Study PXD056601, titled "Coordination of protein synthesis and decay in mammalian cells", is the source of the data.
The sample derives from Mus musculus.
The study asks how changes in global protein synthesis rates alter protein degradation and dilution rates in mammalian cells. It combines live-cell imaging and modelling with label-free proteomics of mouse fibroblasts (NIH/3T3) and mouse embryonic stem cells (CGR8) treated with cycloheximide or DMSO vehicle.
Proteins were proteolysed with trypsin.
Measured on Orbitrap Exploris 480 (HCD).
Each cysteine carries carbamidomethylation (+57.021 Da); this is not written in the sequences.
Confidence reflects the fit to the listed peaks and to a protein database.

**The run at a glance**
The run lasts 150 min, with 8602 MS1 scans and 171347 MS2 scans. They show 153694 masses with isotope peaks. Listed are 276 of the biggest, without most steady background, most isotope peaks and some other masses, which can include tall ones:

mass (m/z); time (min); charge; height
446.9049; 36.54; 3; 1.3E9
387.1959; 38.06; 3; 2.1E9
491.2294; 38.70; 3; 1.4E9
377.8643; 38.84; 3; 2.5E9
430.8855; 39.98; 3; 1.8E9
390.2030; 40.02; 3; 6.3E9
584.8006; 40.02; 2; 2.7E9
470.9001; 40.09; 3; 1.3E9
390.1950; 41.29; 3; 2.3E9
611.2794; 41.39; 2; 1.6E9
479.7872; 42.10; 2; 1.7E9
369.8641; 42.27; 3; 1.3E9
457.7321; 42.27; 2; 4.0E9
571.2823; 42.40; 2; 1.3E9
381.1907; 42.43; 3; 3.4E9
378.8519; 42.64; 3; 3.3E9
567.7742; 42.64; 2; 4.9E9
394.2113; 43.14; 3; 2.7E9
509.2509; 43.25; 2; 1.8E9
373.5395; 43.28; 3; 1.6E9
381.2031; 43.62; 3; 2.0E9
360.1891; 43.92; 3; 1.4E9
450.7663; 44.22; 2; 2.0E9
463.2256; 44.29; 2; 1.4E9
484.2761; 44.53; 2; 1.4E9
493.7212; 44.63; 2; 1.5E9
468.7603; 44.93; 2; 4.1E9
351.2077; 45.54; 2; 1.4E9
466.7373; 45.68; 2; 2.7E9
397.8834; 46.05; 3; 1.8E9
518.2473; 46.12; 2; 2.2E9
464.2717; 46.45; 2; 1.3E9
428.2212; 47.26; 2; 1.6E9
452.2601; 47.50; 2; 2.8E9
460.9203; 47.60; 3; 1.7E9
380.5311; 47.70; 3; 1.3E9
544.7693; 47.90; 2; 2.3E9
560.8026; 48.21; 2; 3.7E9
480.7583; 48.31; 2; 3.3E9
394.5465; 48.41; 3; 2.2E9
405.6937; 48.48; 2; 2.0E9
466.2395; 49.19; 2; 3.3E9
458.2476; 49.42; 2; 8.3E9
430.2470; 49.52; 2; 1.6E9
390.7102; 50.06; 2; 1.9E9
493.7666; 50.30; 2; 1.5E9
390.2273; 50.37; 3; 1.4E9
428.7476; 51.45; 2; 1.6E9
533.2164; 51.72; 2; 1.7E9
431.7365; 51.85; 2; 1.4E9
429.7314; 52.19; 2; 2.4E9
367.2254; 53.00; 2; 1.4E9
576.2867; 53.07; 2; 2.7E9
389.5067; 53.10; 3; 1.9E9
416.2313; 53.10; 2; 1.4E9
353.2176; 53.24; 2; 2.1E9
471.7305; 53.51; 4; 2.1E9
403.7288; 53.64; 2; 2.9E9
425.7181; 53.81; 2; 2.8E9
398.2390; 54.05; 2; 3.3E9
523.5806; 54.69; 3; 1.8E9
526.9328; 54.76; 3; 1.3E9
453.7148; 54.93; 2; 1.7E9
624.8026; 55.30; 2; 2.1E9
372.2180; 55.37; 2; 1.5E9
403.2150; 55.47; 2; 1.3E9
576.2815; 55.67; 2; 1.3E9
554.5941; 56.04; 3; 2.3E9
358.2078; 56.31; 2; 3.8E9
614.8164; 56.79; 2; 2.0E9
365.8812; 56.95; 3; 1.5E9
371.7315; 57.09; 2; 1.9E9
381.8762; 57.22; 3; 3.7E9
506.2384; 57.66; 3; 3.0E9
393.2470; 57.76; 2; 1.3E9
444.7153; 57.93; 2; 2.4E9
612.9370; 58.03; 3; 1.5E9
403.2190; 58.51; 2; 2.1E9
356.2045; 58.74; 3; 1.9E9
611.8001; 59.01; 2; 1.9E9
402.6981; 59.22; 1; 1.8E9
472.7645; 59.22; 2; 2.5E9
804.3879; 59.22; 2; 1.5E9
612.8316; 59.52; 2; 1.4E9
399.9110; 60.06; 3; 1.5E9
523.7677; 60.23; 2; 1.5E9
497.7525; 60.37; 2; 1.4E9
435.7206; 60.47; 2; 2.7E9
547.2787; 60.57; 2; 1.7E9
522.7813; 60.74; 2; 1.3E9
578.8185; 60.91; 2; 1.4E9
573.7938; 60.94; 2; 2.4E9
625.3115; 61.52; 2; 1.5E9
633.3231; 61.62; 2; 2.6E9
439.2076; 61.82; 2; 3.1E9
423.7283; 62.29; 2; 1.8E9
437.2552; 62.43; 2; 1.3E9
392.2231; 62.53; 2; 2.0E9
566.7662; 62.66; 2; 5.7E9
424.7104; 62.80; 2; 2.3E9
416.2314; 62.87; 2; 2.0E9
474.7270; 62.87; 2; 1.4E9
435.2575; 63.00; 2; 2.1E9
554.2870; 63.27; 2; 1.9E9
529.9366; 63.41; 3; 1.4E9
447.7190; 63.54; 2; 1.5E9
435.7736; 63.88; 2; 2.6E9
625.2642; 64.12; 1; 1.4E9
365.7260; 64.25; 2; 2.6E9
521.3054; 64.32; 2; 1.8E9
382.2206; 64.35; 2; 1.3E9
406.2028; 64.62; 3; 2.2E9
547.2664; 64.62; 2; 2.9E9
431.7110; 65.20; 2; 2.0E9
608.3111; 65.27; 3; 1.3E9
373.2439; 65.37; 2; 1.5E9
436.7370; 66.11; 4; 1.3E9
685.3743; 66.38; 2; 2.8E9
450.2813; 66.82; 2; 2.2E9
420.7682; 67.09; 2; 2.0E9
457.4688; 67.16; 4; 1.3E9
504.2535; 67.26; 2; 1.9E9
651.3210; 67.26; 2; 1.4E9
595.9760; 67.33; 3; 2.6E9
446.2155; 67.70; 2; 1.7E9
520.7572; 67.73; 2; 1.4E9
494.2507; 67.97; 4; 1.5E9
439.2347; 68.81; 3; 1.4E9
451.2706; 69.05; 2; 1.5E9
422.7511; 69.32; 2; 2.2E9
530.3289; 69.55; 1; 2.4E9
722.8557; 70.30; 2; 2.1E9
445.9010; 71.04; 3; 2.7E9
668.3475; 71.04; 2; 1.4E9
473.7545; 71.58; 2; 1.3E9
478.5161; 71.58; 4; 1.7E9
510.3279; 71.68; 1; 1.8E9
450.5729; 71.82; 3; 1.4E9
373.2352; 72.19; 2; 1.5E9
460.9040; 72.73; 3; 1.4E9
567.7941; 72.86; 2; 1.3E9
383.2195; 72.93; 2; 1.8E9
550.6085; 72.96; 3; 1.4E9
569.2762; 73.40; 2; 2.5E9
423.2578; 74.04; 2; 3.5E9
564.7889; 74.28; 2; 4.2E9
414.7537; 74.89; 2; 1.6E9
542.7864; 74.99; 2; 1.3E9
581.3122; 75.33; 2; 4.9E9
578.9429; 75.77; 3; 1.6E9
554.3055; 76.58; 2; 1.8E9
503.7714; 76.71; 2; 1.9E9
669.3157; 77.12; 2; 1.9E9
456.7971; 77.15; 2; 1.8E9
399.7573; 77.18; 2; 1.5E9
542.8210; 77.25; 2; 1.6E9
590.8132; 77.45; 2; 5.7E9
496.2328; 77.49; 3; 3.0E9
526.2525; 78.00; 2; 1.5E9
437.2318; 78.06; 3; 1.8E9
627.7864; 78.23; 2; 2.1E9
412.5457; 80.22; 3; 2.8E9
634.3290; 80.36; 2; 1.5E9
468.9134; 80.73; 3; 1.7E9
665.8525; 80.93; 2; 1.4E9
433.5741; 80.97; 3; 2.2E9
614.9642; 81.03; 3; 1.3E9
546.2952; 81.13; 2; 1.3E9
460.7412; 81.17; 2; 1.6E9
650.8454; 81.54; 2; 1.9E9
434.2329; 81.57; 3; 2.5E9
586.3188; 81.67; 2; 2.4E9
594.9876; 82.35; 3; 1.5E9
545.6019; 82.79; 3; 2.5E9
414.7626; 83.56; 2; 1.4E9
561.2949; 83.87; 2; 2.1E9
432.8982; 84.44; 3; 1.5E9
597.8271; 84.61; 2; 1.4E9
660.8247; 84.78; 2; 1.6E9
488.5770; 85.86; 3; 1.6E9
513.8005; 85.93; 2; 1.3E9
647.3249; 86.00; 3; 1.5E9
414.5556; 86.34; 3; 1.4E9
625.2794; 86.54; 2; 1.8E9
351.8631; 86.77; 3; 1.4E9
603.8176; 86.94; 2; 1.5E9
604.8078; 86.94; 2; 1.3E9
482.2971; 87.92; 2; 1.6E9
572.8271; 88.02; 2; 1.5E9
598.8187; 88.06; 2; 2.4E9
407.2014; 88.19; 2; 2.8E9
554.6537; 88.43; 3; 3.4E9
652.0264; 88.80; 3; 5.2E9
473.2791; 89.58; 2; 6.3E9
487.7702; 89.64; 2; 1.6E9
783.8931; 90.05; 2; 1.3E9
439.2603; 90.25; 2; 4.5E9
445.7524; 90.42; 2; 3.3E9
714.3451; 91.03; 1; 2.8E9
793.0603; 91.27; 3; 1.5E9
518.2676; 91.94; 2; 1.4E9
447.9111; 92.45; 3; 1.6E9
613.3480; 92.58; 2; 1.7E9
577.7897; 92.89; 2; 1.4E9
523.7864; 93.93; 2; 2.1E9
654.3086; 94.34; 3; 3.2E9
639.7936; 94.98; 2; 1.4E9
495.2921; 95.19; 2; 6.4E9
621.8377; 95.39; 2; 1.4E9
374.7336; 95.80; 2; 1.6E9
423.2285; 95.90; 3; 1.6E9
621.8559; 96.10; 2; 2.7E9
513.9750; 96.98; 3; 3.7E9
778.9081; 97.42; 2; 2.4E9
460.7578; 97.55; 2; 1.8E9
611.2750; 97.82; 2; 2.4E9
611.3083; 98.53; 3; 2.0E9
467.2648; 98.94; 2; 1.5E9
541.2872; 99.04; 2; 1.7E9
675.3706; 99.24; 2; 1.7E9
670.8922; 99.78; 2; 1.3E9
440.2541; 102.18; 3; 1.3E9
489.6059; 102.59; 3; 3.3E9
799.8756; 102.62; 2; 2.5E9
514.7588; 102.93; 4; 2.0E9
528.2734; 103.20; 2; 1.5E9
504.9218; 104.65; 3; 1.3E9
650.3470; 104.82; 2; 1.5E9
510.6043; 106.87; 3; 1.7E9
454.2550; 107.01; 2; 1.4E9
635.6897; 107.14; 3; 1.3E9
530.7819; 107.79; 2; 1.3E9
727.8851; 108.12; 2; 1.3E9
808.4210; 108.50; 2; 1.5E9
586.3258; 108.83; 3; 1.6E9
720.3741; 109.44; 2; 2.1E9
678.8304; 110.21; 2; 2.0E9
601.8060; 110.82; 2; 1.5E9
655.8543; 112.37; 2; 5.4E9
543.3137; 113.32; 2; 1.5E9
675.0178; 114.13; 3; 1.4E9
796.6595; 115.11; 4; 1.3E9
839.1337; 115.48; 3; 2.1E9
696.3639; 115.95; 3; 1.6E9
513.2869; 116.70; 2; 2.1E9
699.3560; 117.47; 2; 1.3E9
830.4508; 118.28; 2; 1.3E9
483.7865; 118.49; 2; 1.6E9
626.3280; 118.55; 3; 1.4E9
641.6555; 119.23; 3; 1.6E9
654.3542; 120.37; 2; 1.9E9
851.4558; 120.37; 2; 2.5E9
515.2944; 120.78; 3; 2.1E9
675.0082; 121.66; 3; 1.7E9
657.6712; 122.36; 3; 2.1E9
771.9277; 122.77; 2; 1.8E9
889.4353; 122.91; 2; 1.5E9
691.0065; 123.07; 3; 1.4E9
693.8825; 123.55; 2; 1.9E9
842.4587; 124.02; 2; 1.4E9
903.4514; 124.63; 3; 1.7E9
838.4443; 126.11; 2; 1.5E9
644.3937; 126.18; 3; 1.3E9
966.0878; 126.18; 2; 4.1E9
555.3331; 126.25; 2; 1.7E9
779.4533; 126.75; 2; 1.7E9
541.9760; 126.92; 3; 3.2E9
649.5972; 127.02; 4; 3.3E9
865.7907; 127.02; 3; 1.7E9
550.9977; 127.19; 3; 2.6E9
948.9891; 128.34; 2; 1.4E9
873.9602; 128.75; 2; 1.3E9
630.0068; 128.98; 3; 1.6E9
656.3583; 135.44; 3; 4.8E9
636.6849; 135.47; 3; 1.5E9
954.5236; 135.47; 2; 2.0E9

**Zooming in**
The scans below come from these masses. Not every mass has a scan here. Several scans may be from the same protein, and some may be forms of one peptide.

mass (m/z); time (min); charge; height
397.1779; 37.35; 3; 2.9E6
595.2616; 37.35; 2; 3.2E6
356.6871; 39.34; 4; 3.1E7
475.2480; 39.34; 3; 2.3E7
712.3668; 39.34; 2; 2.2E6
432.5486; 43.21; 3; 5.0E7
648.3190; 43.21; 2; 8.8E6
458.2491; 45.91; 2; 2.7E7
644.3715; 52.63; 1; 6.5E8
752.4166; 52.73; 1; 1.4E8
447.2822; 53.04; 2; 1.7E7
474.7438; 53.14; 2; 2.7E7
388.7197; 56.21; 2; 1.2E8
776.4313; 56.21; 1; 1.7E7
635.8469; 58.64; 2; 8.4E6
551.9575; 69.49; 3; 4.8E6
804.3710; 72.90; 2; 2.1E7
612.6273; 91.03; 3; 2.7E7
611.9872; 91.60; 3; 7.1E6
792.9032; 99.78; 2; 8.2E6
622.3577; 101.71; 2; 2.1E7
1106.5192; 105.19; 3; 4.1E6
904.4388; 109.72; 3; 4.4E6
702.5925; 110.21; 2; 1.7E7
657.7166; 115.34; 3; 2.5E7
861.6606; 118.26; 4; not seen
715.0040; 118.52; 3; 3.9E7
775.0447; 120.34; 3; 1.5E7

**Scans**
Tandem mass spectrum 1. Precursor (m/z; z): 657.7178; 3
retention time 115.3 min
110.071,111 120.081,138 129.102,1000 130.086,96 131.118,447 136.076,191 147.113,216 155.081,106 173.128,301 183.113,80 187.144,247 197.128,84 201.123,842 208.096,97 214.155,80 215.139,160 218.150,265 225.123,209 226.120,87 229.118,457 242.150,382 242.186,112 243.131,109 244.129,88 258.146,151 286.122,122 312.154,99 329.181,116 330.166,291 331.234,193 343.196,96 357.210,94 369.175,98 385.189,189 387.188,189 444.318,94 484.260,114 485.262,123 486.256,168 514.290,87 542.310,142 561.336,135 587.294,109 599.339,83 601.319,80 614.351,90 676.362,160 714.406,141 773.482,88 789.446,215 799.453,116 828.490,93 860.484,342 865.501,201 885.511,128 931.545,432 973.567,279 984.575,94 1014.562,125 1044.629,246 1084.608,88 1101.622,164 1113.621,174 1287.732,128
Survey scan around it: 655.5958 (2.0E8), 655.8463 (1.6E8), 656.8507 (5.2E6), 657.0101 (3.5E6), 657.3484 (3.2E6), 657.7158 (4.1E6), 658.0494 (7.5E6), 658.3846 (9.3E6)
Shortlist:
- IQSLELDKLGTSELLLAK [0.99]
Protein: Arf-GAP with SH3 domain, ANK repeat and PH domain-containing protein 1 (Asap1, Q9QWY8)
Annotated peaks: y1-H2O = 129.102 | y1-NH3 = 130.086 | y1 = 147.113 | y2-NH3 = 201.123 | a2 = 214.155 | y2 = 218.150 | b2-NH3 = 225.123 | b2 = 242.150 | b3-NH3 = 312.154 | b3 = 329.181 | internal SLE = 330.166 | y3 = 331.234 | y4 = 444.318 | internal ELDK = 486.256 | y7 = 773.482 | y16++ = 865.501 | y9 = 931.545 | y10 = 1044.629
Likely co-fragmented peptide: TLQLALDLVSSR [z=2] - b2 = 215.139 | b3 = 343.196 | y5 = 561.336 | y6 = 676.362 | y7 = 789.446 | y8 = 860.484 | y9 = 973.567 | y10 = 1101.622

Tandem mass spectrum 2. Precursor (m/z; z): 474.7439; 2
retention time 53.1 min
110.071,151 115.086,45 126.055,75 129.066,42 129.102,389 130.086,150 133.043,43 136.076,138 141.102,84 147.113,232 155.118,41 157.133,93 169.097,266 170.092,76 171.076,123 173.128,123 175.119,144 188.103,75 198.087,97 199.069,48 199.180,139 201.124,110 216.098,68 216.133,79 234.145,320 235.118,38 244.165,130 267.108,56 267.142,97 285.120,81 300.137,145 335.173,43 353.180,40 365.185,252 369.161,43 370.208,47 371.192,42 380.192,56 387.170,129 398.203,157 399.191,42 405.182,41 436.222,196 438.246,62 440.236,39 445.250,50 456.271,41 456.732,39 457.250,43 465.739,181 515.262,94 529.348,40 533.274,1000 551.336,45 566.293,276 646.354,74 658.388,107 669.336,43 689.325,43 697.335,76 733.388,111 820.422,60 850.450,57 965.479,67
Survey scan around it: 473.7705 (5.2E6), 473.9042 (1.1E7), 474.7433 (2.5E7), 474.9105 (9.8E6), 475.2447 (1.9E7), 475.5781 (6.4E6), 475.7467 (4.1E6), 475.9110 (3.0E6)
Shortlist:
- QSSLPAMSK [0.99]
Protein: Protein wntless homolog (Wls, Q6DID7)
Annotated peaks: y1-H2O = 129.102 | y1-NH3 = 130.086 | internal PA-CO = 141.102 | y1 = 147.113 | internal PA = 169.097 | internal SL-CO = 173.128 | a2 = 188.103 | b2-H2O = 198.087 | b2-NH3 = 199.069 | internal SL = 201.124 | b2 = 216.098 | y2-H2O = 216.133 | y2 = 234.145 | y5++ = 267.142 | b3-H2O = 285.120 | internal PAM = 300.137 | y3 = 365.185 | internal PAMS = 387.170 | b4-H2O = 398.203 | b4-NH3 = 399.191 | y4 = 436.222 | parent-H2O++ = 465.739 | y5-H2O = 515.262 | y5 = 533.274 | b6-H2O = 566.293 | y6 = 646.354 | b7-H2O = 697.335 | y7 = 733.388 | y8 = 820.422

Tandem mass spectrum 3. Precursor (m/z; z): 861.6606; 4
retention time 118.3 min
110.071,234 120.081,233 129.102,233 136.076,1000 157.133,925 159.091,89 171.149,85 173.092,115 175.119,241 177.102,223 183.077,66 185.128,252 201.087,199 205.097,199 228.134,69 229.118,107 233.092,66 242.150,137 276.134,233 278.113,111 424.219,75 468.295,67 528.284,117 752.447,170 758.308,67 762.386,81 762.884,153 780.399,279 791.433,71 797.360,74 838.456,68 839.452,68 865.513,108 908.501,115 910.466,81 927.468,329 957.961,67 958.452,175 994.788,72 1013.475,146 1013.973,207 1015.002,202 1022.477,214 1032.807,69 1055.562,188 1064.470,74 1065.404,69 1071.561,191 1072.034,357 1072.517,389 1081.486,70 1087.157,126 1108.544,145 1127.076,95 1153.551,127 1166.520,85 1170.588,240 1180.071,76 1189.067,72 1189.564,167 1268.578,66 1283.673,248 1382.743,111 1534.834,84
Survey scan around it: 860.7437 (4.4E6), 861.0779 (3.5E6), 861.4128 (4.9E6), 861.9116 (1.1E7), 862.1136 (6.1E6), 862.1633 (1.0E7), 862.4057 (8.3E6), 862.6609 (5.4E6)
Shortlist:
- AIYNSGQDHVQNEENYAQVLDKFGSNFLSR [0.90]
Protein: Arf-GAP with SH3 domain, ANK repeat and PH domain-containing protein 1 (Asap1, Q9QWY8)
Annotated peaks: immonium H = 110.071 | immonium F = 120.081 | immonium Y = 136.076 | a2 = 157.133 | y1 = 175.119 | b2 = 185.128 | internal VQ = 228.134 | internal LD = 229.118 | internal YN = 278.113 | y9++ = 528.284 | y7-H2O = 762.386 | y7 = 780.399 | y8 = 927.468 | y27+++ = 1032.807 | y9 = 1055.562 | y10 = 1170.588 | y20++ = 1180.071 | y11 = 1283.673 | y12 = 1382.743
Likely co-fragmented peptide: GFAYVQFEDVRDAEDALHNLDR [z=3] - b2 = 205.097 | b3 = 276.134 | y7 = 838.456 | y10 = 1153.551 | y11 = 1268.578

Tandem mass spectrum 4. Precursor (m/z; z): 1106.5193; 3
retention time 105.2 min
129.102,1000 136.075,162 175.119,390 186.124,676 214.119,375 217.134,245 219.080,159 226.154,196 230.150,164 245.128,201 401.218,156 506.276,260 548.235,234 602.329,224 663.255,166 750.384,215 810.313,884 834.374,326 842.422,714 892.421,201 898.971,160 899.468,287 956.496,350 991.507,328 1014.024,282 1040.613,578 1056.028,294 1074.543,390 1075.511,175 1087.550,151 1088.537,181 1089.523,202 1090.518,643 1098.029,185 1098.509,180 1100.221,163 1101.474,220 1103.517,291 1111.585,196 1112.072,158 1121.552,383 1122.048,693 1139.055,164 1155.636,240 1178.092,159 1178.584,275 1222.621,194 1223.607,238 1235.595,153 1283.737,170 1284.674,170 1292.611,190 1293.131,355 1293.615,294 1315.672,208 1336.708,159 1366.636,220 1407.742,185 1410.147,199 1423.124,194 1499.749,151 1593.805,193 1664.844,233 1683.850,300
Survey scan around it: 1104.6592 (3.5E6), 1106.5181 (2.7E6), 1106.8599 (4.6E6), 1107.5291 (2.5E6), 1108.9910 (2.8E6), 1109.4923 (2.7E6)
Shortlist:
- NVGNNSFN(deam)DIMEANLPSPSPKPTPSSDMTVR [0.75]
- NVGN(deam)NSFNDIMEANLPSPSPKPTPSSDMTVR [0.10]
- NVGNN(deam)SFNDIMEANLPSPSPKPTPSSDMTVR [0.05]
- NVGNNSFNDIMEANLPSPSPKPTPSSDMTVR picked at isotope +1 [0.05]
Protein: Arf-GAP with SH3 domain, ANK repeat and PH domain-containing protein 1 (Asap1, Q9QWY8)
Annotated peaks, assuming the first: y1 = 175.119 | a2 = 186.124 | b2 = 214.119 | y4-NH3++ = 245.128 | y4 = 506.276 | y14++ = 750.384 | y16++ = 842.422 | y8 = 892.421 | y17++ = 898.971 | y17++ isotope = 899.468 | y19++ = 991.507 | y20++ = 1056.028 | y10 = 1090.518 | y21++ = 1121.552 | y21++ isotope = 1122.048 | y22++ = 1178.092 | y22++ isotope = 1178.584 | y23++ = 1235.595 | y24++ = 1293.131 | y12 = 1315.672 | y25++ = 1366.636 | y26++ = 1410.147 | y14 = 1499.749 | y16 = 1683.850

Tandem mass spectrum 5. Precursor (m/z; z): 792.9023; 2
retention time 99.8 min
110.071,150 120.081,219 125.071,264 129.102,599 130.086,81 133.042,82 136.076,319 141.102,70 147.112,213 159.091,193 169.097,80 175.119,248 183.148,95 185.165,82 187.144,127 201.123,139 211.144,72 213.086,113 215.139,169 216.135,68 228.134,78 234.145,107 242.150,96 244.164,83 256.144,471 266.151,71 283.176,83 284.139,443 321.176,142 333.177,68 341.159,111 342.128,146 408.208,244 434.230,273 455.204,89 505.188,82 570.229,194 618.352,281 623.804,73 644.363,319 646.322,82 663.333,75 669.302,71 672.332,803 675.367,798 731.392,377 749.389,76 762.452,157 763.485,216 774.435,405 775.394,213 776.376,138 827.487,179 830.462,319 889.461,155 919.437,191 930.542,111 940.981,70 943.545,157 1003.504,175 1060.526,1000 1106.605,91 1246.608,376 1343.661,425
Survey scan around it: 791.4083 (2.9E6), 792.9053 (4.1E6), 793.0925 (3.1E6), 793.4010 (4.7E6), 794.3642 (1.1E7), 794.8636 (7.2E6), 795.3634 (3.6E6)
Shortlist:
- GAIPWGNDVGPLSSSK [0.99]
Protein: Arf-GAP with SH3 domain, ANK repeat and PH domain-containing protein 1 (Asap1, Q9QWY8)
Annotated peaks: y1-H2O = 129.102 | y1-NH3 = 130.086 | y1 = 147.112 | immonium W = 159.091 | internal IP-CO = 183.148 | internal LS = 201.123 | internal IP = 211.144 | y2-H2O = 216.135 | y2 = 234.145 | b3 = 242.150 | internal PW-CO = 256.144 | internal PW = 284.139 | y3 = 321.176 | internal PWG = 341.159 | y4 = 408.208 | internal PWGN = 455.204 | internal PWGND = 570.229 | y12++ = 623.804 | y13-H2O++ = 663.333 | internal PWGNDV = 669.302 | y13++ = 672.332 | y7 = 675.367 | y8 = 774.435 | y9 = 889.461 | y10 = 1003.504 | y11 = 1060.526 | y12 = 1246.608 | y13 = 1343.661
Likely co-fragmented peptide: ASKPLPPAPAPDEYLVSPITGEK [z=3] - y3 = 333.177 | y6 = 644.363 | y7 = 731.392 | b8 = 762.452 | y8 = 830.462 | b10 = 930.542 | y9 = 943.545 | y10 = 1106.605

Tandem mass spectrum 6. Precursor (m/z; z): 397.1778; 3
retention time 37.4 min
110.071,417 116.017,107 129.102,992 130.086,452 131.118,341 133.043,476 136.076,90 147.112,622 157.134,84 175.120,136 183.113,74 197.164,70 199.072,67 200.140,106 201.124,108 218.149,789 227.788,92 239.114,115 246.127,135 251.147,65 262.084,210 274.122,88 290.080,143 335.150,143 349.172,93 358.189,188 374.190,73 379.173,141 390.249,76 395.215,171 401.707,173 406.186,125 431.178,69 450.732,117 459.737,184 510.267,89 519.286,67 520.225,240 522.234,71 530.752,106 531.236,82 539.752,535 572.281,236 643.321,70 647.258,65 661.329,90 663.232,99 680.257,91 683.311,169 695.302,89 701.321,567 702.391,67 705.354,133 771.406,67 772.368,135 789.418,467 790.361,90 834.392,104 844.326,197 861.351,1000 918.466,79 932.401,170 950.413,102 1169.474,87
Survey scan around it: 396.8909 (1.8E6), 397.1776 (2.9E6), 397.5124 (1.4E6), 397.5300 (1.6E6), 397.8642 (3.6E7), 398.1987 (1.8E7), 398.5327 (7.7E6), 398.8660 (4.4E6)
Shortlist:
- HTSALCNACR [0.90]
Protein: Talin-2 (Tln2, Q71LX4)
Annotated peaks: immonium H = 110.071 | immonium C(cam) = 133.043 | y1 = 175.120 | b2 = 239.114 | y2 = 335.150 | b4-H2O = 379.173 | y3 = 406.186 | b5 = 510.267 | y4 = 520.225 | y5-NH3 = 663.232 | y5 = 680.257

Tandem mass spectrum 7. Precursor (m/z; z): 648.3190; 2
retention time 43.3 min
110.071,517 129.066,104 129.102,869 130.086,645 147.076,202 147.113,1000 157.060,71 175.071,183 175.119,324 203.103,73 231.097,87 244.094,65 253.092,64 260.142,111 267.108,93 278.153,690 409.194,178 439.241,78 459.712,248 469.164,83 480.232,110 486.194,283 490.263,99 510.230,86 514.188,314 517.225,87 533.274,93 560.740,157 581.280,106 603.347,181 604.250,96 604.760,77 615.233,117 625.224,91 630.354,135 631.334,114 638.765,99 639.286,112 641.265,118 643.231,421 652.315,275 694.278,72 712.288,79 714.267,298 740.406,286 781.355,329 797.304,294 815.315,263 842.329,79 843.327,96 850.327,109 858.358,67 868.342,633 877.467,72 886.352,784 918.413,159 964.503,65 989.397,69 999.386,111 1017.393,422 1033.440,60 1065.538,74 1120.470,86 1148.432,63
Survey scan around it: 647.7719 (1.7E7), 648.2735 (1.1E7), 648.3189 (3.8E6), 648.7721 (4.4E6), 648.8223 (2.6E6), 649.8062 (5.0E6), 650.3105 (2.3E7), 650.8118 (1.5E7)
Shortlist:
- TETSHHLSLDR [0.90]
Protein: Arf-GAP with SH3 domain, ANK repeat and PH domain-containing protein 1 (Asap1, Q9QWY8)
Annotated peaks: immonium H = 110.071 | y1 = 175.119 | a2 = 203.103 | b2 = 231.097 | y7++ = 439.241 | y4 = 490.263 | y9++ = 533.274 | y5 = 603.347 | y6 = 740.406 | y7 = 877.467 | y8 = 964.503 | y9 = 1065.538
Likely co-fragmented peptide: SSSDHEATAMMK [z=2] - y1 = 147.113 | b2 = 175.071 | y2 = 278.153 | y3 = 409.194 | y4 = 480.232 | b5 = 514.188 | y5 = 581.280 | b6 = 643.231 | y6 = 652.315 | b7 = 714.267 | y7 = 781.355 | b8 = 815.315 | b9 = 886.352 | y8 = 918.413 | b10 = 1017.393 | y9 = 1033.440 | b11 = 1148.432

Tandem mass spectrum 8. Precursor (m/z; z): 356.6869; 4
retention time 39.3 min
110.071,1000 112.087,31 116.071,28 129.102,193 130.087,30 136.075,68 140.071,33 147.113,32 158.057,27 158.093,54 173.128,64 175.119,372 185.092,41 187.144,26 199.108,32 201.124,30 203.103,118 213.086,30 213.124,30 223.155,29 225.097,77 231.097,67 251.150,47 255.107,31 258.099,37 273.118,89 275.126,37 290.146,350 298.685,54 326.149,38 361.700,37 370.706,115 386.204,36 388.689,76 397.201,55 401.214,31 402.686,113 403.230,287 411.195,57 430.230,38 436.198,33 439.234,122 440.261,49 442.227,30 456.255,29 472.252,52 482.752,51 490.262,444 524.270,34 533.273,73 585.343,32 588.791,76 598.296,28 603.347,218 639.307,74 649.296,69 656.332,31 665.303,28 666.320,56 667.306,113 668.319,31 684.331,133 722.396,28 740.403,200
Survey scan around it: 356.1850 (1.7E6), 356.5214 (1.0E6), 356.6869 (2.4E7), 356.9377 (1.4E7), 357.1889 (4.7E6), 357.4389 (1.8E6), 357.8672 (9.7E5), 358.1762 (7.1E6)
Relative to scan 7, this peptide measures about 128.10 Da heavier. Recurring here: that scan's y1, y4, y5, y6, y7++ and y9++.
Shortlist:
- KTETSHHLSLDR [0.99]
Protein: Arf-GAP with SH3 domain, ANK repeat and PH domain-containing protein 1 (Asap1, Q9QWY8)
Annotated peaks: immonium H = 110.071 | immonium R-NH3 = 112.087 | y1-NH3 = 158.093 | internal LS-CO = 173.128 | y1 = 175.119 | internal LS = 201.124 | internal TE-CO = 203.103 | internal TE-H2O = 213.086 | b2-NH3 = 213.124 | internal HL-CO = 223.155 | internal SH = 225.097 | internal TE = 231.097 | internal HL = 251.150 | y2-NH3 = 273.118 | internal HH = 275.126 | y2 = 290.146 | y6-H2O++ = 361.700 | y6++ = 370.706 | y3-NH3 = 386.204 | b7-NH3++ = 402.686 | y3 = 403.230 | b7++ = 411.195 | y7-H2O++ = 430.230 | y7++ = 439.234 | b4-H2O = 442.227 | y4-H2O = 472.252 | y8++ = 482.752 | y4 = 490.262 | y9-H2O++ = 524.270 | y9++ = 533.273 | y10-H2O++ = 588.791 | y5 = 603.347 | y11-H2O++ = 639.307 | a6 = 656.332 | b6-H2O = 666.320 | b6-NH3 = 667.306 | b6 = 684.331 | y6-H2O = 722.396 | y6 = 740.403

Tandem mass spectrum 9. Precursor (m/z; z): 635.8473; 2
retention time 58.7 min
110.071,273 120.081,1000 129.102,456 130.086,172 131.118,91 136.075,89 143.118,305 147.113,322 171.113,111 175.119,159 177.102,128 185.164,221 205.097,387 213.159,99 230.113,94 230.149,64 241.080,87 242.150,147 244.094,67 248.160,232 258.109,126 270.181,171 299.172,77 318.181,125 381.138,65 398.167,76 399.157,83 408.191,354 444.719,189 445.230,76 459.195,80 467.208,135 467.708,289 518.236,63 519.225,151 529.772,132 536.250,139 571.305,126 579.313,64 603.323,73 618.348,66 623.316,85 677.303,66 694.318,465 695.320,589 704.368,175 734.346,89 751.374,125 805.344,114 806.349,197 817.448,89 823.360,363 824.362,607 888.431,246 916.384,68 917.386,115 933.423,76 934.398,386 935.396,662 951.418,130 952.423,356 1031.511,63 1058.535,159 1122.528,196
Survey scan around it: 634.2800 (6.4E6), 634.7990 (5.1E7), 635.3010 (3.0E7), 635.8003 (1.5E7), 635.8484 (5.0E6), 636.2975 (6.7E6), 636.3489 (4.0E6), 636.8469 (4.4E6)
Shortlist:
- LVGIHQNGGFTK [0.99]
Protein: Protein wntless homolog (Wls, Q6DID7)
Annotated peaks: immonium H = 110.071 | immonium F = 120.081 | y1-H2O = 129.102 | y1-NH3 = 130.086 | y1 = 147.113 | a2 = 185.164 | b2 = 213.159 | y2-H2O = 230.149 | y2 = 248.160 | b3 = 270.181 | y8++ = 444.719 | y10++ = 529.772 | y6 = 623.316 | y7-NH3 = 734.346 | y7 = 751.374 | y8 = 888.431 | y10 = 1058.535
Likely co-fragmented peptide: FGIQEGTQCTK [z=2] - b2 = 205.097 | b3 = 318.181 | y3 = 408.191 | y4 = 536.250 | y6 = 694.318 | y7 = 823.360 | y8 = 951.418

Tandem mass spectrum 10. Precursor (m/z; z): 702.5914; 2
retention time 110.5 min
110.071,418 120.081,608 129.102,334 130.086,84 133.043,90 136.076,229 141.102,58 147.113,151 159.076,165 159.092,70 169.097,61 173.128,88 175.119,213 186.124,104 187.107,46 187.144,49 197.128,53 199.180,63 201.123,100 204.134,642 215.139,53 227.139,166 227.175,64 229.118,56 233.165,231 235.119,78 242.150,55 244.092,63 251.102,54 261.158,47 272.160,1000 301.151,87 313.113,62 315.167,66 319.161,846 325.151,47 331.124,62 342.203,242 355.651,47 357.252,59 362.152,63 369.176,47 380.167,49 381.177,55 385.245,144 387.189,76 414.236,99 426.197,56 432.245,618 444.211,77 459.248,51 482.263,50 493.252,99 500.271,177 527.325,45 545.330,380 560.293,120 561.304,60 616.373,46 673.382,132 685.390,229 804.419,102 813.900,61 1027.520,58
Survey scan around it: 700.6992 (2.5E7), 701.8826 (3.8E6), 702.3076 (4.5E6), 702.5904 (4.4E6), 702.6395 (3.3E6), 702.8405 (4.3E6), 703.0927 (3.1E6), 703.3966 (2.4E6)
Shortlist: none found

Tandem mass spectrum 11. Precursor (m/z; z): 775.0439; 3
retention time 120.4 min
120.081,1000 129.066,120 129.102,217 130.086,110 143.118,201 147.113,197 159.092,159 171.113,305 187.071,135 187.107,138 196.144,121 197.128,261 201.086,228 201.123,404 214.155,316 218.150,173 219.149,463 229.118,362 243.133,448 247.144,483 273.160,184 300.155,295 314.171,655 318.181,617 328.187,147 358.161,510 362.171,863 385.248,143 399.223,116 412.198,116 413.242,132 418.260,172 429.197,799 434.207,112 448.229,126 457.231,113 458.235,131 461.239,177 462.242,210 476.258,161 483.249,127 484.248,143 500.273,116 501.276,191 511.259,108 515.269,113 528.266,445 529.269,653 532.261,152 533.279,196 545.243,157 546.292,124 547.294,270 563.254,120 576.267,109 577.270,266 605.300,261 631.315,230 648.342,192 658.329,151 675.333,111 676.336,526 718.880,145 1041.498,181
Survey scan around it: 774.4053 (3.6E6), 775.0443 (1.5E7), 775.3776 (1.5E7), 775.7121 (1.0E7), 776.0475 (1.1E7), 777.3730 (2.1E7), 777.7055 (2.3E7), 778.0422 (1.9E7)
Shortlist:
- QIGENETDERFQDVLMSLAK [0.90]
Protein: Talin-2 (Tln2, Q71LX4)
Annotated peaks: immonium F = 120.081 | y1-H2O = 129.102 | y1-NH3 = 130.086 | y1 = 147.113 | y2-NH3 = 201.123 | a2 = 214.155 | y2 = 218.150 | y12++ = 718.880 | y18++ = 1041.498

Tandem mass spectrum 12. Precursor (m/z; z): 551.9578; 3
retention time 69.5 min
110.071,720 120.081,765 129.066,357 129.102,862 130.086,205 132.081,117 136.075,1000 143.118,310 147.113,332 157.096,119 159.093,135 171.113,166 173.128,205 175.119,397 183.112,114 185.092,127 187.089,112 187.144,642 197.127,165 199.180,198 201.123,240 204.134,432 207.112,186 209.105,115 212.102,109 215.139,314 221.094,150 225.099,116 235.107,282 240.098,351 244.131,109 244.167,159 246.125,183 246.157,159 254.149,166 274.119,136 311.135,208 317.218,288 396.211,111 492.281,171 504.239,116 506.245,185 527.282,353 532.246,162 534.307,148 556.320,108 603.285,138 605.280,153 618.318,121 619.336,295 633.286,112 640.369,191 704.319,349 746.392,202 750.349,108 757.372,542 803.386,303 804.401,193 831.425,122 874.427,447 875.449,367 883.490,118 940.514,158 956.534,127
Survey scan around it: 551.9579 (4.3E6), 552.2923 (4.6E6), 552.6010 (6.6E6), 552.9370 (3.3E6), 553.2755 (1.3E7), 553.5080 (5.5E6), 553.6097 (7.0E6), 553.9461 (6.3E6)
Shortlist:
- TLSDPPSPLPHGPPNK [0.90]
Protein: Arf-GAP with SH3 domain, ANK repeat and PH domain-containing protein 1 (Asap1, Q9QWY8)
Annotated peaks: immonium H = 110.071 | y1-H2O = 129.102 | y1-NH3 = 130.086 | y1 = 147.113 | a2 = 187.144 | b2-H2O = 197.127 | b2 = 215.139 | y2-NH3 = 244.131 | y12++ = 619.336 | y7 = 746.392 | y9 = 956.534

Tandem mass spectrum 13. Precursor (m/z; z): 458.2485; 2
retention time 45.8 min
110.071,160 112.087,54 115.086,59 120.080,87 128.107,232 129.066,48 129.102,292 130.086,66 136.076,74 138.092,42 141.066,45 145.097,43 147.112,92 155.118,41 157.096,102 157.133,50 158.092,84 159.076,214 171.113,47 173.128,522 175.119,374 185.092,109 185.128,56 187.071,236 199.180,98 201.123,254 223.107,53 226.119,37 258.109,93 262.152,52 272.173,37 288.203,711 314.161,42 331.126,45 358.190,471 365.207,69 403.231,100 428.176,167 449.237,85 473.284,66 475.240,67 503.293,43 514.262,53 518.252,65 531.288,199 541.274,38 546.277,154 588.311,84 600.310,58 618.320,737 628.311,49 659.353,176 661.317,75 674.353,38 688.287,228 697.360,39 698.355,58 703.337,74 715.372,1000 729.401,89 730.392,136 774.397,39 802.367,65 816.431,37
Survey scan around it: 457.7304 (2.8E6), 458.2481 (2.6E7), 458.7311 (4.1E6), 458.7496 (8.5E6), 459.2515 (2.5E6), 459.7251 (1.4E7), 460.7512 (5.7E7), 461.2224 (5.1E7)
Shortlist:
- VTPSQDLR [0.99]
Protein: Beta-1,3-glucosyltransferase (B3glct, Q8BHT6)
Annotated peaks: immonium R-NH3 = 112.087 | internal PS-CO = 157.096 | y1-NH3 = 158.092 | a2 = 173.128 | y1 = 175.119 | internal PS = 185.092 | b2 = 201.123 | y2 = 288.203 | internal SQD = 331.126 | y6++ = 358.190 | y3 = 403.231 | internal PSQD = 428.176 | y4-NH3 = 514.262 | y4 = 531.288 | y5-H2O = 600.310 | y5 = 618.320 | y6-H2O = 697.360 | y6 = 715.372

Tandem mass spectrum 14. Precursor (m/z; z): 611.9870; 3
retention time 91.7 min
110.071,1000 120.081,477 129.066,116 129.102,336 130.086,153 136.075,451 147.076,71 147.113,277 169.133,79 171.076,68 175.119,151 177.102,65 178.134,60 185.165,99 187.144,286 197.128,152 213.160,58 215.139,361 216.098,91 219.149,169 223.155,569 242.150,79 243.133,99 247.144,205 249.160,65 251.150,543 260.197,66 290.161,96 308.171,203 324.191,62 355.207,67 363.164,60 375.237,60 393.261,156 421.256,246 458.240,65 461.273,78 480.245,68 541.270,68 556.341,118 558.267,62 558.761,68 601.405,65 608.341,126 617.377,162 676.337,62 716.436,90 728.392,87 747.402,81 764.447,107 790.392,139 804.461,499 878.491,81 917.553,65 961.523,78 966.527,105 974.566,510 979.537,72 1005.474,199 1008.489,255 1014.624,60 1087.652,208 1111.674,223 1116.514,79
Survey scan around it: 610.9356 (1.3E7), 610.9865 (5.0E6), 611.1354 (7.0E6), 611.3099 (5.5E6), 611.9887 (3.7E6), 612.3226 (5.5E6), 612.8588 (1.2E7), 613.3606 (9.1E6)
Shortlist:
- EIVFVIQSQSNSFHAK [0.90]
Protein: Beta-1,3-glucosyltransferase (B3glct, Q8BHT6)
Annotated peaks: immonium H = 110.071 | immonium F = 120.081 | y1-H2O = 129.102 | y1-NH3 = 130.086 | y1 = 147.113 | a2 = 215.139 | b2 = 243.133 | b3-H2O = 324.191 | y3 = 355.207 | y10-H2O++ = 558.267 | y10-NH3++ = 558.761 | y9 = 1005.474 | y10-NH3 = 1116.514
Likely co-fragmented peptide: HLGLPVFNTVK [z=2] - b2 = 251.150 | b3 = 308.171 | b4 = 421.256 | y4 = 461.273 | y5 = 608.341 | b6 = 617.377 | b7 = 764.447 | y7 = 804.461 | b8 = 878.491 | y9 = 974.566 | b9 = 979.537 | y10 = 1087.652

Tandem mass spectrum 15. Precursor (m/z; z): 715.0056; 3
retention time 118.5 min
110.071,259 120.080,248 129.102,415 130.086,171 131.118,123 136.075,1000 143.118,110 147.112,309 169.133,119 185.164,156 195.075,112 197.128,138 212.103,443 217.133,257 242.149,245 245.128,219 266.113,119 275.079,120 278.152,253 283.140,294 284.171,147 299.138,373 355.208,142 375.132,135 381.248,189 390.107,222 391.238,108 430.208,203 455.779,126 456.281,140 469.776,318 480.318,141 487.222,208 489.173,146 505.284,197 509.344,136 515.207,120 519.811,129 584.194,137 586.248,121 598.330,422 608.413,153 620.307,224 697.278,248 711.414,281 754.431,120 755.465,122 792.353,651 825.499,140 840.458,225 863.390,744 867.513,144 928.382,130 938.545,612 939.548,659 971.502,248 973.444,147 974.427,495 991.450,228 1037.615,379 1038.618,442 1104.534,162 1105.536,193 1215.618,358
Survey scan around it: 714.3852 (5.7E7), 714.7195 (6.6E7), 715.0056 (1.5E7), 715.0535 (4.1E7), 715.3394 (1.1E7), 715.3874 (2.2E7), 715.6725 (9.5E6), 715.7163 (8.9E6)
Shortlist:
- YYNCDVLPFMEIGSVAHK [0.90]
Protein: Protein wntless homolog (Wls, Q6DID7)
Annotated peaks: immonium H = 110.071 | immonium F = 120.080 | y1-H2O = 129.102 | y1-NH3 = 130.086 | immonium Y = 136.075 | y1 = 147.112 | y2 = 284.171 | a2 = 299.138 | y3 = 355.208 | internal CDV = 375.132 | internal NCD = 390.107 | internal NCDV = 489.173 | y6 = 598.330 | y7 = 711.414 | y8 = 840.458 | b7 = 928.382 | y9 = 971.502 | y11 = 1215.618

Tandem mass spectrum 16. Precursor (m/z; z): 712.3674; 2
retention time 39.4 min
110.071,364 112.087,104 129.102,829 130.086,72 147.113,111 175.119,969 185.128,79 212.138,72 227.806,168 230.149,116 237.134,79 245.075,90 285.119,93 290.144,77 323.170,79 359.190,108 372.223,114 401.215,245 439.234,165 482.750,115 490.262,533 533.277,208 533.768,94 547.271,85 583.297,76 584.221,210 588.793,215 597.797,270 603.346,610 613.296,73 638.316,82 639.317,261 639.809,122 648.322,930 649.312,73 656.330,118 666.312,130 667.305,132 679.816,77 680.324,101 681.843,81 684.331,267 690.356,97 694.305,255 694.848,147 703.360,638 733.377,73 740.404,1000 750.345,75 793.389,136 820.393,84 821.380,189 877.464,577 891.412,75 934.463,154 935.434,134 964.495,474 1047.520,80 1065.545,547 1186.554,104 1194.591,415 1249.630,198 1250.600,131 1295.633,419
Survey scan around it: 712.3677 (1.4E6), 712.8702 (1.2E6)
The same neutral mass as scan 8, in a different charge state and at about the same time. Shared peaks include scan 8's y1, y2, y4, y5, y6, y7++, y8++ and y9++.
Shortlist:
- KTETSHHLSLDR [0.99]
Protein: Arf-GAP with SH3 domain, ANK repeat and PH domain-containing protein 1 (Asap1, Q9QWY8)
Annotated peaks: immonium H = 110.071 | immonium R-NH3 = 112.087 | y1 = 175.119 | b2-H2O = 212.138 | b2 = 230.149 | y2 = 290.144 | b3 = 359.190 | y7++ = 439.234 | y8++ = 482.750 | y4 = 490.262 | y9++ = 533.277 | b5 = 547.271 | y10-H2O++ = 588.793 | y10++ = 597.797 | y5 = 603.346 | y11-H2O++ = 639.317 | y11-NH3++ = 639.809 | y11++ = 648.322 | b6-H2O = 666.312 | b6-NH3 = 667.305 | b6 = 684.331 | parent-H2O++ = 703.360 | y6 = 740.404 | a7 = 793.389 | b7 = 821.380 | y7 = 877.464 | b8 = 934.463 | y8 = 964.495 | y9-H2O = 1047.520 | y9 = 1065.545 | y10 = 1194.591 | b11 = 1249.630 | y11 = 1295.633

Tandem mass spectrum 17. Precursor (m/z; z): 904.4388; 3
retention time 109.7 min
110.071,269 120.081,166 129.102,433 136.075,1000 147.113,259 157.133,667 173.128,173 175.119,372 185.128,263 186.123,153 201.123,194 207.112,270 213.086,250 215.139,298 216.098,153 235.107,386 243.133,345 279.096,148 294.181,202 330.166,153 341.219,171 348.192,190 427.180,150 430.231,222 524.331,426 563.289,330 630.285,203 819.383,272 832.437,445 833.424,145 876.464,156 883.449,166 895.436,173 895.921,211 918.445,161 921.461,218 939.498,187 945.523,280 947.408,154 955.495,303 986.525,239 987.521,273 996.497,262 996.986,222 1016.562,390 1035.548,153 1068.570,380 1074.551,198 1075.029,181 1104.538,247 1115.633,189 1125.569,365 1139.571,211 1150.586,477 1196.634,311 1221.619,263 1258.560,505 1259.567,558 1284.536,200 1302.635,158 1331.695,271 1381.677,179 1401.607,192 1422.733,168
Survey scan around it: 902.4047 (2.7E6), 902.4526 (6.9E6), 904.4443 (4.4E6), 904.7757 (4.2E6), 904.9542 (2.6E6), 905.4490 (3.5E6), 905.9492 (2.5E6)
Shortlist:
- ALYDEESTIIHHYAFSENPTVFK [0.90]
Protein: Beta-1,3-glucosyltransferase (B3glct, Q8BHT6)
Annotated peaks: immonium H = 110.071 | immonium F = 120.081 | y1-H2O = 129.102 | immonium Y = 136.075 | y1 = 147.113 | a2 = 157.133 | b2 = 185.128 | y2 = 294.181 | b3 = 348.192 | b15++ = 895.921 | y8 = 921.461 | y10 = 1139.571 | y11 = 1302.635
Likely co-fragmented peptide: AYLESEVAISEELVQK [z=2] - b2 = 235.107 | y7 = 832.437 | y8 = 945.523 | y9 = 1016.562 | y10 = 1115.633 | y12 = 1331.695

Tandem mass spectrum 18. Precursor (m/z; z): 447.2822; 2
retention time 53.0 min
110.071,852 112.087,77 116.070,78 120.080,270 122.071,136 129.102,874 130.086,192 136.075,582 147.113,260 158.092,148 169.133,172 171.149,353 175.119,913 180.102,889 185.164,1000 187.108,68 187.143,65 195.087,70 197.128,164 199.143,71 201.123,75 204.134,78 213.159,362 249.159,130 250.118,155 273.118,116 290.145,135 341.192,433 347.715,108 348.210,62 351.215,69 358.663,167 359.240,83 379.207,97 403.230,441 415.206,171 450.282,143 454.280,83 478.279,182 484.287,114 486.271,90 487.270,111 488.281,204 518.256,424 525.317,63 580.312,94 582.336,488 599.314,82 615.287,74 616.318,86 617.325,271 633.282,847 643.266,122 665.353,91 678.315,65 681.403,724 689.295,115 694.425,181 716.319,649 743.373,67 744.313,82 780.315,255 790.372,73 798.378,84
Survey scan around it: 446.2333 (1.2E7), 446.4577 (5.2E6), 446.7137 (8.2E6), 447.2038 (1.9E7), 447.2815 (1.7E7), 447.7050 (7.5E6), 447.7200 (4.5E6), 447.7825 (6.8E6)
Shortlist:
- LVVGALHGK [0.99]
Protein: COMM domain-containing protein 5 (Commd5, Q8R395)
Annotated peaks: immonium H = 110.071 | y1-H2O = 129.102 | y1-NH3 = 130.086 | y1 = 147.113 | a2 = 185.164 | y2-NH3 = 187.108 | y2 = 204.134 | b2 = 213.159 | y3 = 341.192 | internal GALH = 379.207 | y4 = 454.280 | y5 = 525.317 | y6 = 582.336 | y7 = 681.403

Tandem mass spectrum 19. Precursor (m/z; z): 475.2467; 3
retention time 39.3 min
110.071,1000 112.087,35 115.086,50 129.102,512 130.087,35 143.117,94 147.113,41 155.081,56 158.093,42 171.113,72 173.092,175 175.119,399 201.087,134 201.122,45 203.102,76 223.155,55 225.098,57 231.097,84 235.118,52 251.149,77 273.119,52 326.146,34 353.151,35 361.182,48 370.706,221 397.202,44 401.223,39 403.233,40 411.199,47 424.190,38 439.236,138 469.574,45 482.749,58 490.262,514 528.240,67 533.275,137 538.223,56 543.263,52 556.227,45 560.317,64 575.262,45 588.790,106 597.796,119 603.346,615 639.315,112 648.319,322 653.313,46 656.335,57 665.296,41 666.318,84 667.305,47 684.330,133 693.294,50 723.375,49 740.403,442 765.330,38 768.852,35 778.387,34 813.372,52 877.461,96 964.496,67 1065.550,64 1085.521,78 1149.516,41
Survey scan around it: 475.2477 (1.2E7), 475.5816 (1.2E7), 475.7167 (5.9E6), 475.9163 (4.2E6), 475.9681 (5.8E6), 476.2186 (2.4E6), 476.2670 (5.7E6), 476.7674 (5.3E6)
The same neutral mass as scan 8, in a different charge state and at about the same time. The peaks in common include that scan's y3, y4, y5, y6, y6++, y7++, y8++ and y9++.
Shortlist:
- KTETSHHLSLDR [0.99]
Protein: Arf-GAP with SH3 domain, ANK repeat and PH domain-containing protein 1 (Asap1, Q9QWY8)
Annotated peaks: immonium H = 110.071 | immonium R-NH3 = 112.087 | y1-NH3 = 158.093 | y1 = 175.119 | internal LS = 201.122 | internal TE-CO = 203.102 | internal HL-CO = 223.155 | internal SH = 225.098 | internal TE = 231.097 | internal HL = 251.149 | y2-NH3 = 273.119 | internal TSH = 326.146 | y6++ = 370.706 | y3 = 403.233 | b7++ = 411.199 | y7++ = 439.236 | parent-NH3+++ = 469.574 | y8++ = 482.749 | y4 = 490.262 | y9++ = 533.275 | y10-H2O++ = 588.790 | y10++ = 597.796 | y5 = 603.346 | y11-H2O++ = 639.315 | y11++ = 648.319 | a6 = 656.335 | b6-H2O = 666.318 | b6-NH3 = 667.305 | b6 = 684.330 | y6-NH3 = 723.375 | y6 = 740.403 | y7 = 877.461 | y8 = 964.496 | y9 = 1065.550

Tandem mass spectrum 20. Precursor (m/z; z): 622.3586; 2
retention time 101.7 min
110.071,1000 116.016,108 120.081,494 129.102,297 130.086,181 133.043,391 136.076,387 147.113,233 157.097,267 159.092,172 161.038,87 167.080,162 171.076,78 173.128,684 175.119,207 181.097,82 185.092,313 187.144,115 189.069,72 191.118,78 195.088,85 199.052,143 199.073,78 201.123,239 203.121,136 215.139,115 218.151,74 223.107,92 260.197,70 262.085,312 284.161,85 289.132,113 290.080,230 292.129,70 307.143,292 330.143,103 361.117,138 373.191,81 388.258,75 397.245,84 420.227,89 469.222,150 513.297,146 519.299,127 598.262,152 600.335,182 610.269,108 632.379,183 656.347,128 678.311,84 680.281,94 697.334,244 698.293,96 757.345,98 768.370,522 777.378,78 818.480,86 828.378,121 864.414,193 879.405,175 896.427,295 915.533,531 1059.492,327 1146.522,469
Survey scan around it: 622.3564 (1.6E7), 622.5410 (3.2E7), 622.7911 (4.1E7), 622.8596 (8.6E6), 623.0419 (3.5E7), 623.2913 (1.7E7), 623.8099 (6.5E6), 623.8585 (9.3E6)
Shortlist:
- SLQPSVLMQLK [0.99]
Protein: COMM domain-containing protein 5 (Commd5, Q8R395)
Annotated peaks: y1-H2O = 129.102 | y1-NH3 = 130.086 | y1 = 147.113 | a2 = 173.128 | b2 = 201.123 | y2 = 260.197 | internal PSV = 284.161 | internal LMQ = 373.191 | y3 = 388.258 | internal PSVL = 397.245 | y9-H2O++ = 513.297 | y4 = 519.299 | y5 = 632.379 | internal PSVLMQ = 656.347 | y7 = 818.480 | y8 = 915.533
Likely co-fragmented peptide: CEAFGWHTIIVDGHSVEELCK [z=4] - b2 = 290.080 | y2 = 307.143 | b3 = 361.117 | y3 = 420.227 | y5 = 678.311 | y6 = 777.378 | y7 = 864.414

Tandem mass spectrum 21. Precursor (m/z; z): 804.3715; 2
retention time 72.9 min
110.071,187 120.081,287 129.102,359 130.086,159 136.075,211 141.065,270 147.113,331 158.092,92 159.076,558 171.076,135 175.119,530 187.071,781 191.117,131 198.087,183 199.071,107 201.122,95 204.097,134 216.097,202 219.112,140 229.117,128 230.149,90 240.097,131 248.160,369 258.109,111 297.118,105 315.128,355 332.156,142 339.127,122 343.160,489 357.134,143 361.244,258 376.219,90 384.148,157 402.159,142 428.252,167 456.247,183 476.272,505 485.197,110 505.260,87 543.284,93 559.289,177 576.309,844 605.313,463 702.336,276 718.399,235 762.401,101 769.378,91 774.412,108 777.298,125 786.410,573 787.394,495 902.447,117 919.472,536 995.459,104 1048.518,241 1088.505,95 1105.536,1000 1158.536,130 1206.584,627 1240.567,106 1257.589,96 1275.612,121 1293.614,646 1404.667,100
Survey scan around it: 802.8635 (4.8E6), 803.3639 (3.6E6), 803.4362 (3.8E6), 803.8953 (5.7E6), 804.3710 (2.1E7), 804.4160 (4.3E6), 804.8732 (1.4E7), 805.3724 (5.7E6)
Shortlist:
- GEQSTGENSLEDLTK [0.99]
Protein: Arf-GAP with SH3 domain, ANK repeat and PH domain-containing protein 1 (Asap1, Q9QWY8)
Annotated peaks: y1-H2O = 129.102 | y1-NH3 = 130.086 | y1 = 147.113 | a2 = 159.076 | b2 = 187.071 | internal QS-H2O = 198.087 | internal SL = 201.122 | internal QS = 216.097 | internal DL = 229.117 | y2-H2O = 230.149 | internal EQ-H2O = 240.097 | y2 = 248.160 | internal EQ = 258.109 | b3-H2O = 297.118 | b3 = 315.128 | y3 = 361.244 | b4-H2O = 384.148 | b4 = 402.159 | y4 = 476.272 | b5-H2O = 485.197 | y5 = 605.313 | y13-H2O++ = 702.336 | y6 = 718.399 | y8-NH3 = 902.447 | y8 = 919.472 | y9 = 1048.518 | y10-NH3 = 1088.505 | y10 = 1105.536 | y11 = 1206.584 | y12-H2O = 1275.612 | y12 = 1293.614

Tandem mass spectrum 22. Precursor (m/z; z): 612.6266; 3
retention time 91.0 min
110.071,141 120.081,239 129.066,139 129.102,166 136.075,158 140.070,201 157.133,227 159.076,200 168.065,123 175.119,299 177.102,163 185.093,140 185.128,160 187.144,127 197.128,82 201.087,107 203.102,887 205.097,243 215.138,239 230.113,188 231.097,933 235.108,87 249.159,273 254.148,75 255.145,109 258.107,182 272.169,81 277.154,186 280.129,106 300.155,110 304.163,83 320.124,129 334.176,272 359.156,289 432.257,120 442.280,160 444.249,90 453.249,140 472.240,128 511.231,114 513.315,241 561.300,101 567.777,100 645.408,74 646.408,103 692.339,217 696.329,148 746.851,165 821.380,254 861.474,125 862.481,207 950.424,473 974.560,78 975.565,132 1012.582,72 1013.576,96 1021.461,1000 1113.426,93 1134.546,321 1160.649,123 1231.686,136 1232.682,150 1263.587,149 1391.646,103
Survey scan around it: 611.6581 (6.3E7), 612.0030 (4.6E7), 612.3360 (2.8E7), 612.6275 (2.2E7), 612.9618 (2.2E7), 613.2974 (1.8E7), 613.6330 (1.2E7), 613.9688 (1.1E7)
Shortlist:
- TEITGAEIAEEMEKER [0.99]
Protein: Arf-GAP with SH3 domain, ANK repeat and PH domain-containing protein 1 (Asap1, Q9QWY8)
Annotated peaks: internal GA = 129.066 | internal IA-CO = 157.133 | internal TG = 159.076 | y1 = 175.119 | internal IA = 185.128 | internal IT-CO = 187.144 | internal IT-H2O = 197.128 | internal AE = 201.087 | a2 = 203.102 | internal IT = 215.138 | internal TGA = 230.113 | b2 = 231.097 | internal GAE = 258.107 | y2 = 304.163 | internal TGAE = 359.156 | y3 = 432.257 | y8++ = 511.231 | y4 = 561.300 | y9++ = 567.777 | y5 = 692.339 | y12++ = 696.329 | y13++ = 746.851 | y6 = 821.380 | y7 = 950.424 | y8 = 1021.461 | y9 = 1134.546 | y10 = 1263.587 | y12 = 1391.646

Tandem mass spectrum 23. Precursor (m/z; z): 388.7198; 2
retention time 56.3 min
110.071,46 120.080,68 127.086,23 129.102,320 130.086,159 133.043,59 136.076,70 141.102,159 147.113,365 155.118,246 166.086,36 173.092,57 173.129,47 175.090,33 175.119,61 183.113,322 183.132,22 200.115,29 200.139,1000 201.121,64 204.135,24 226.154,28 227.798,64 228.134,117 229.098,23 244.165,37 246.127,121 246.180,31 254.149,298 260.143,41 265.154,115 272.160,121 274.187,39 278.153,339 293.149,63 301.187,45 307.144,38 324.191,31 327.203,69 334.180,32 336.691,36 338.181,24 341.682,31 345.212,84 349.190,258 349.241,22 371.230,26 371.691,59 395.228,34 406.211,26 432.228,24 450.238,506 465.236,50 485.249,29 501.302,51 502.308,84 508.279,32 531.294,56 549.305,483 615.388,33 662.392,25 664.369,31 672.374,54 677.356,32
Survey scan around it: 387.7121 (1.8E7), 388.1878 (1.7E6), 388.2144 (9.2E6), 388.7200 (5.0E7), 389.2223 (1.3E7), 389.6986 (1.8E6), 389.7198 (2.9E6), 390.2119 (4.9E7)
Shortlist:
- NIVTAMK [0.99]
Protein: Flavin reductase (NADPH) (Blvrb, Q923D2)
Annotated peaks: y1-H2O = 129.102 | y1-NH3 = 130.086 | y1 = 147.113 | internal TA = 173.092 | internal VT-CO = 173.129 | internal VT-H2O = 183.113 | a2 = 200.139 | internal VT = 201.121 | b2 = 228.134 | internal VTA-H2O = 254.149 | y2-H2O = 260.143 | internal VTA = 272.160 | y2 = 278.153 | b3 = 327.203 | y3 = 349.190 | y4-H2O = 432.228 | y4 = 450.238 | y5-H2O = 531.294 | y5 = 549.305 | y6 = 662.392

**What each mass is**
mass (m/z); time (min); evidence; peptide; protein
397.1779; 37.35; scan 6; HTSALCNACR; Tln2
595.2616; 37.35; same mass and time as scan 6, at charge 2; HTSALCNACR; Tln2
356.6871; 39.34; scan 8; KTETSHHLSLDR; Asap1
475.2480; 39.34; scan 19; KTETSHHLSLDR; Asap1
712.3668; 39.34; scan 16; KTETSHHLSLDR; Asap1
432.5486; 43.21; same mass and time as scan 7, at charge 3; TETSHHLSLDR; Asap1
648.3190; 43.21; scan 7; TETSHHLSLDR; Asap1
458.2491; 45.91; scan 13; VTPSQDLR; B3glct
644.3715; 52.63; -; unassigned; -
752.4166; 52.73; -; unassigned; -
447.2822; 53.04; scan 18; LVVGALHGK; Commd5
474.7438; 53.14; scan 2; QSSLPAMSK; Wls
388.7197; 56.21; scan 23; NIVTAMK; Blvrb
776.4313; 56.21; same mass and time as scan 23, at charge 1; NIVTAMK; Blvrb
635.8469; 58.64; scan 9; LVGIHQNGGFTK; Wls
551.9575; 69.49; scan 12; TLSDPPSPLPHGPPNK; Asap1
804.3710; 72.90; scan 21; GEQSTGENSLEDLTK; Asap1
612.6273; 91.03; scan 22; TEITGAEIAEEMEKER; Asap1
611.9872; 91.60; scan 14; EIVFVIQSQSNSFHAK; B3glct
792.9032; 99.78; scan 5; GAIPWGNDVGPLSSSK; Asap1
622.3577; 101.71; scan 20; SLQPSVLMQLK; Commd5
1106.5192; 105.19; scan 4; NVGNNSFN(deam)DIMEANLPSPSPKPTPSSDMTVR (modification uncertain); Asap1
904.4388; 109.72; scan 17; ALYDEESTIIHHYAFSENPTVFK; B3glct
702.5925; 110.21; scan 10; unassigned; -
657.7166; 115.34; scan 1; IQSLELDKLGTSELLLAK; Asap1
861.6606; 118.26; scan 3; AIYNSGQDHVQNEENYAQVLDKFGSNFLSR; Asap1
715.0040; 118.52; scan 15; YYNCDVLPFMEIGSVAHK; Wls
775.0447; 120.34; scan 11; QIGENETDERFQDVLMSLAK; Tln2

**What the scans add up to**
- Scans 1, 3, 4, 5, 7, 8, 12, 16, 19, 21 and 22: 9 peptides of Arf-GAP with SH3 domain, ANK repeat and PH domain-containing protein 1 (Asap1, Q9QWY8). These scans cover residues 80-109, 196-211, 440-454, 506-554, 852-883 and 920-931 of its 1147 residues.
- Scans 2, 9 and 15: 3 peptides of Protein wntless homolog (Wls, Q6DID7). These scans cover residues 176-193, 221-232 and 411-419 of its 541 residues.
- Scans 6 and 11: 2 peptides of Talin-2 (Tln2, Q71LX4). These scans cover residues 658-677 and 1504-1513 of its 2375 residues.
- Scans 13, 14 and 17: 3 peptides of Beta-1,3-glucosyltransferase (B3glct, Q8BHT6). These scans cover residues 27-34, 48-63 and 151-173 of its 489 residues.
- Scans 18 and 20: 2 peptides of COMM domain-containing protein 5 (Commd5, Q8R395). These scans cover residues 54-62 and 171-181 of its 224 residues.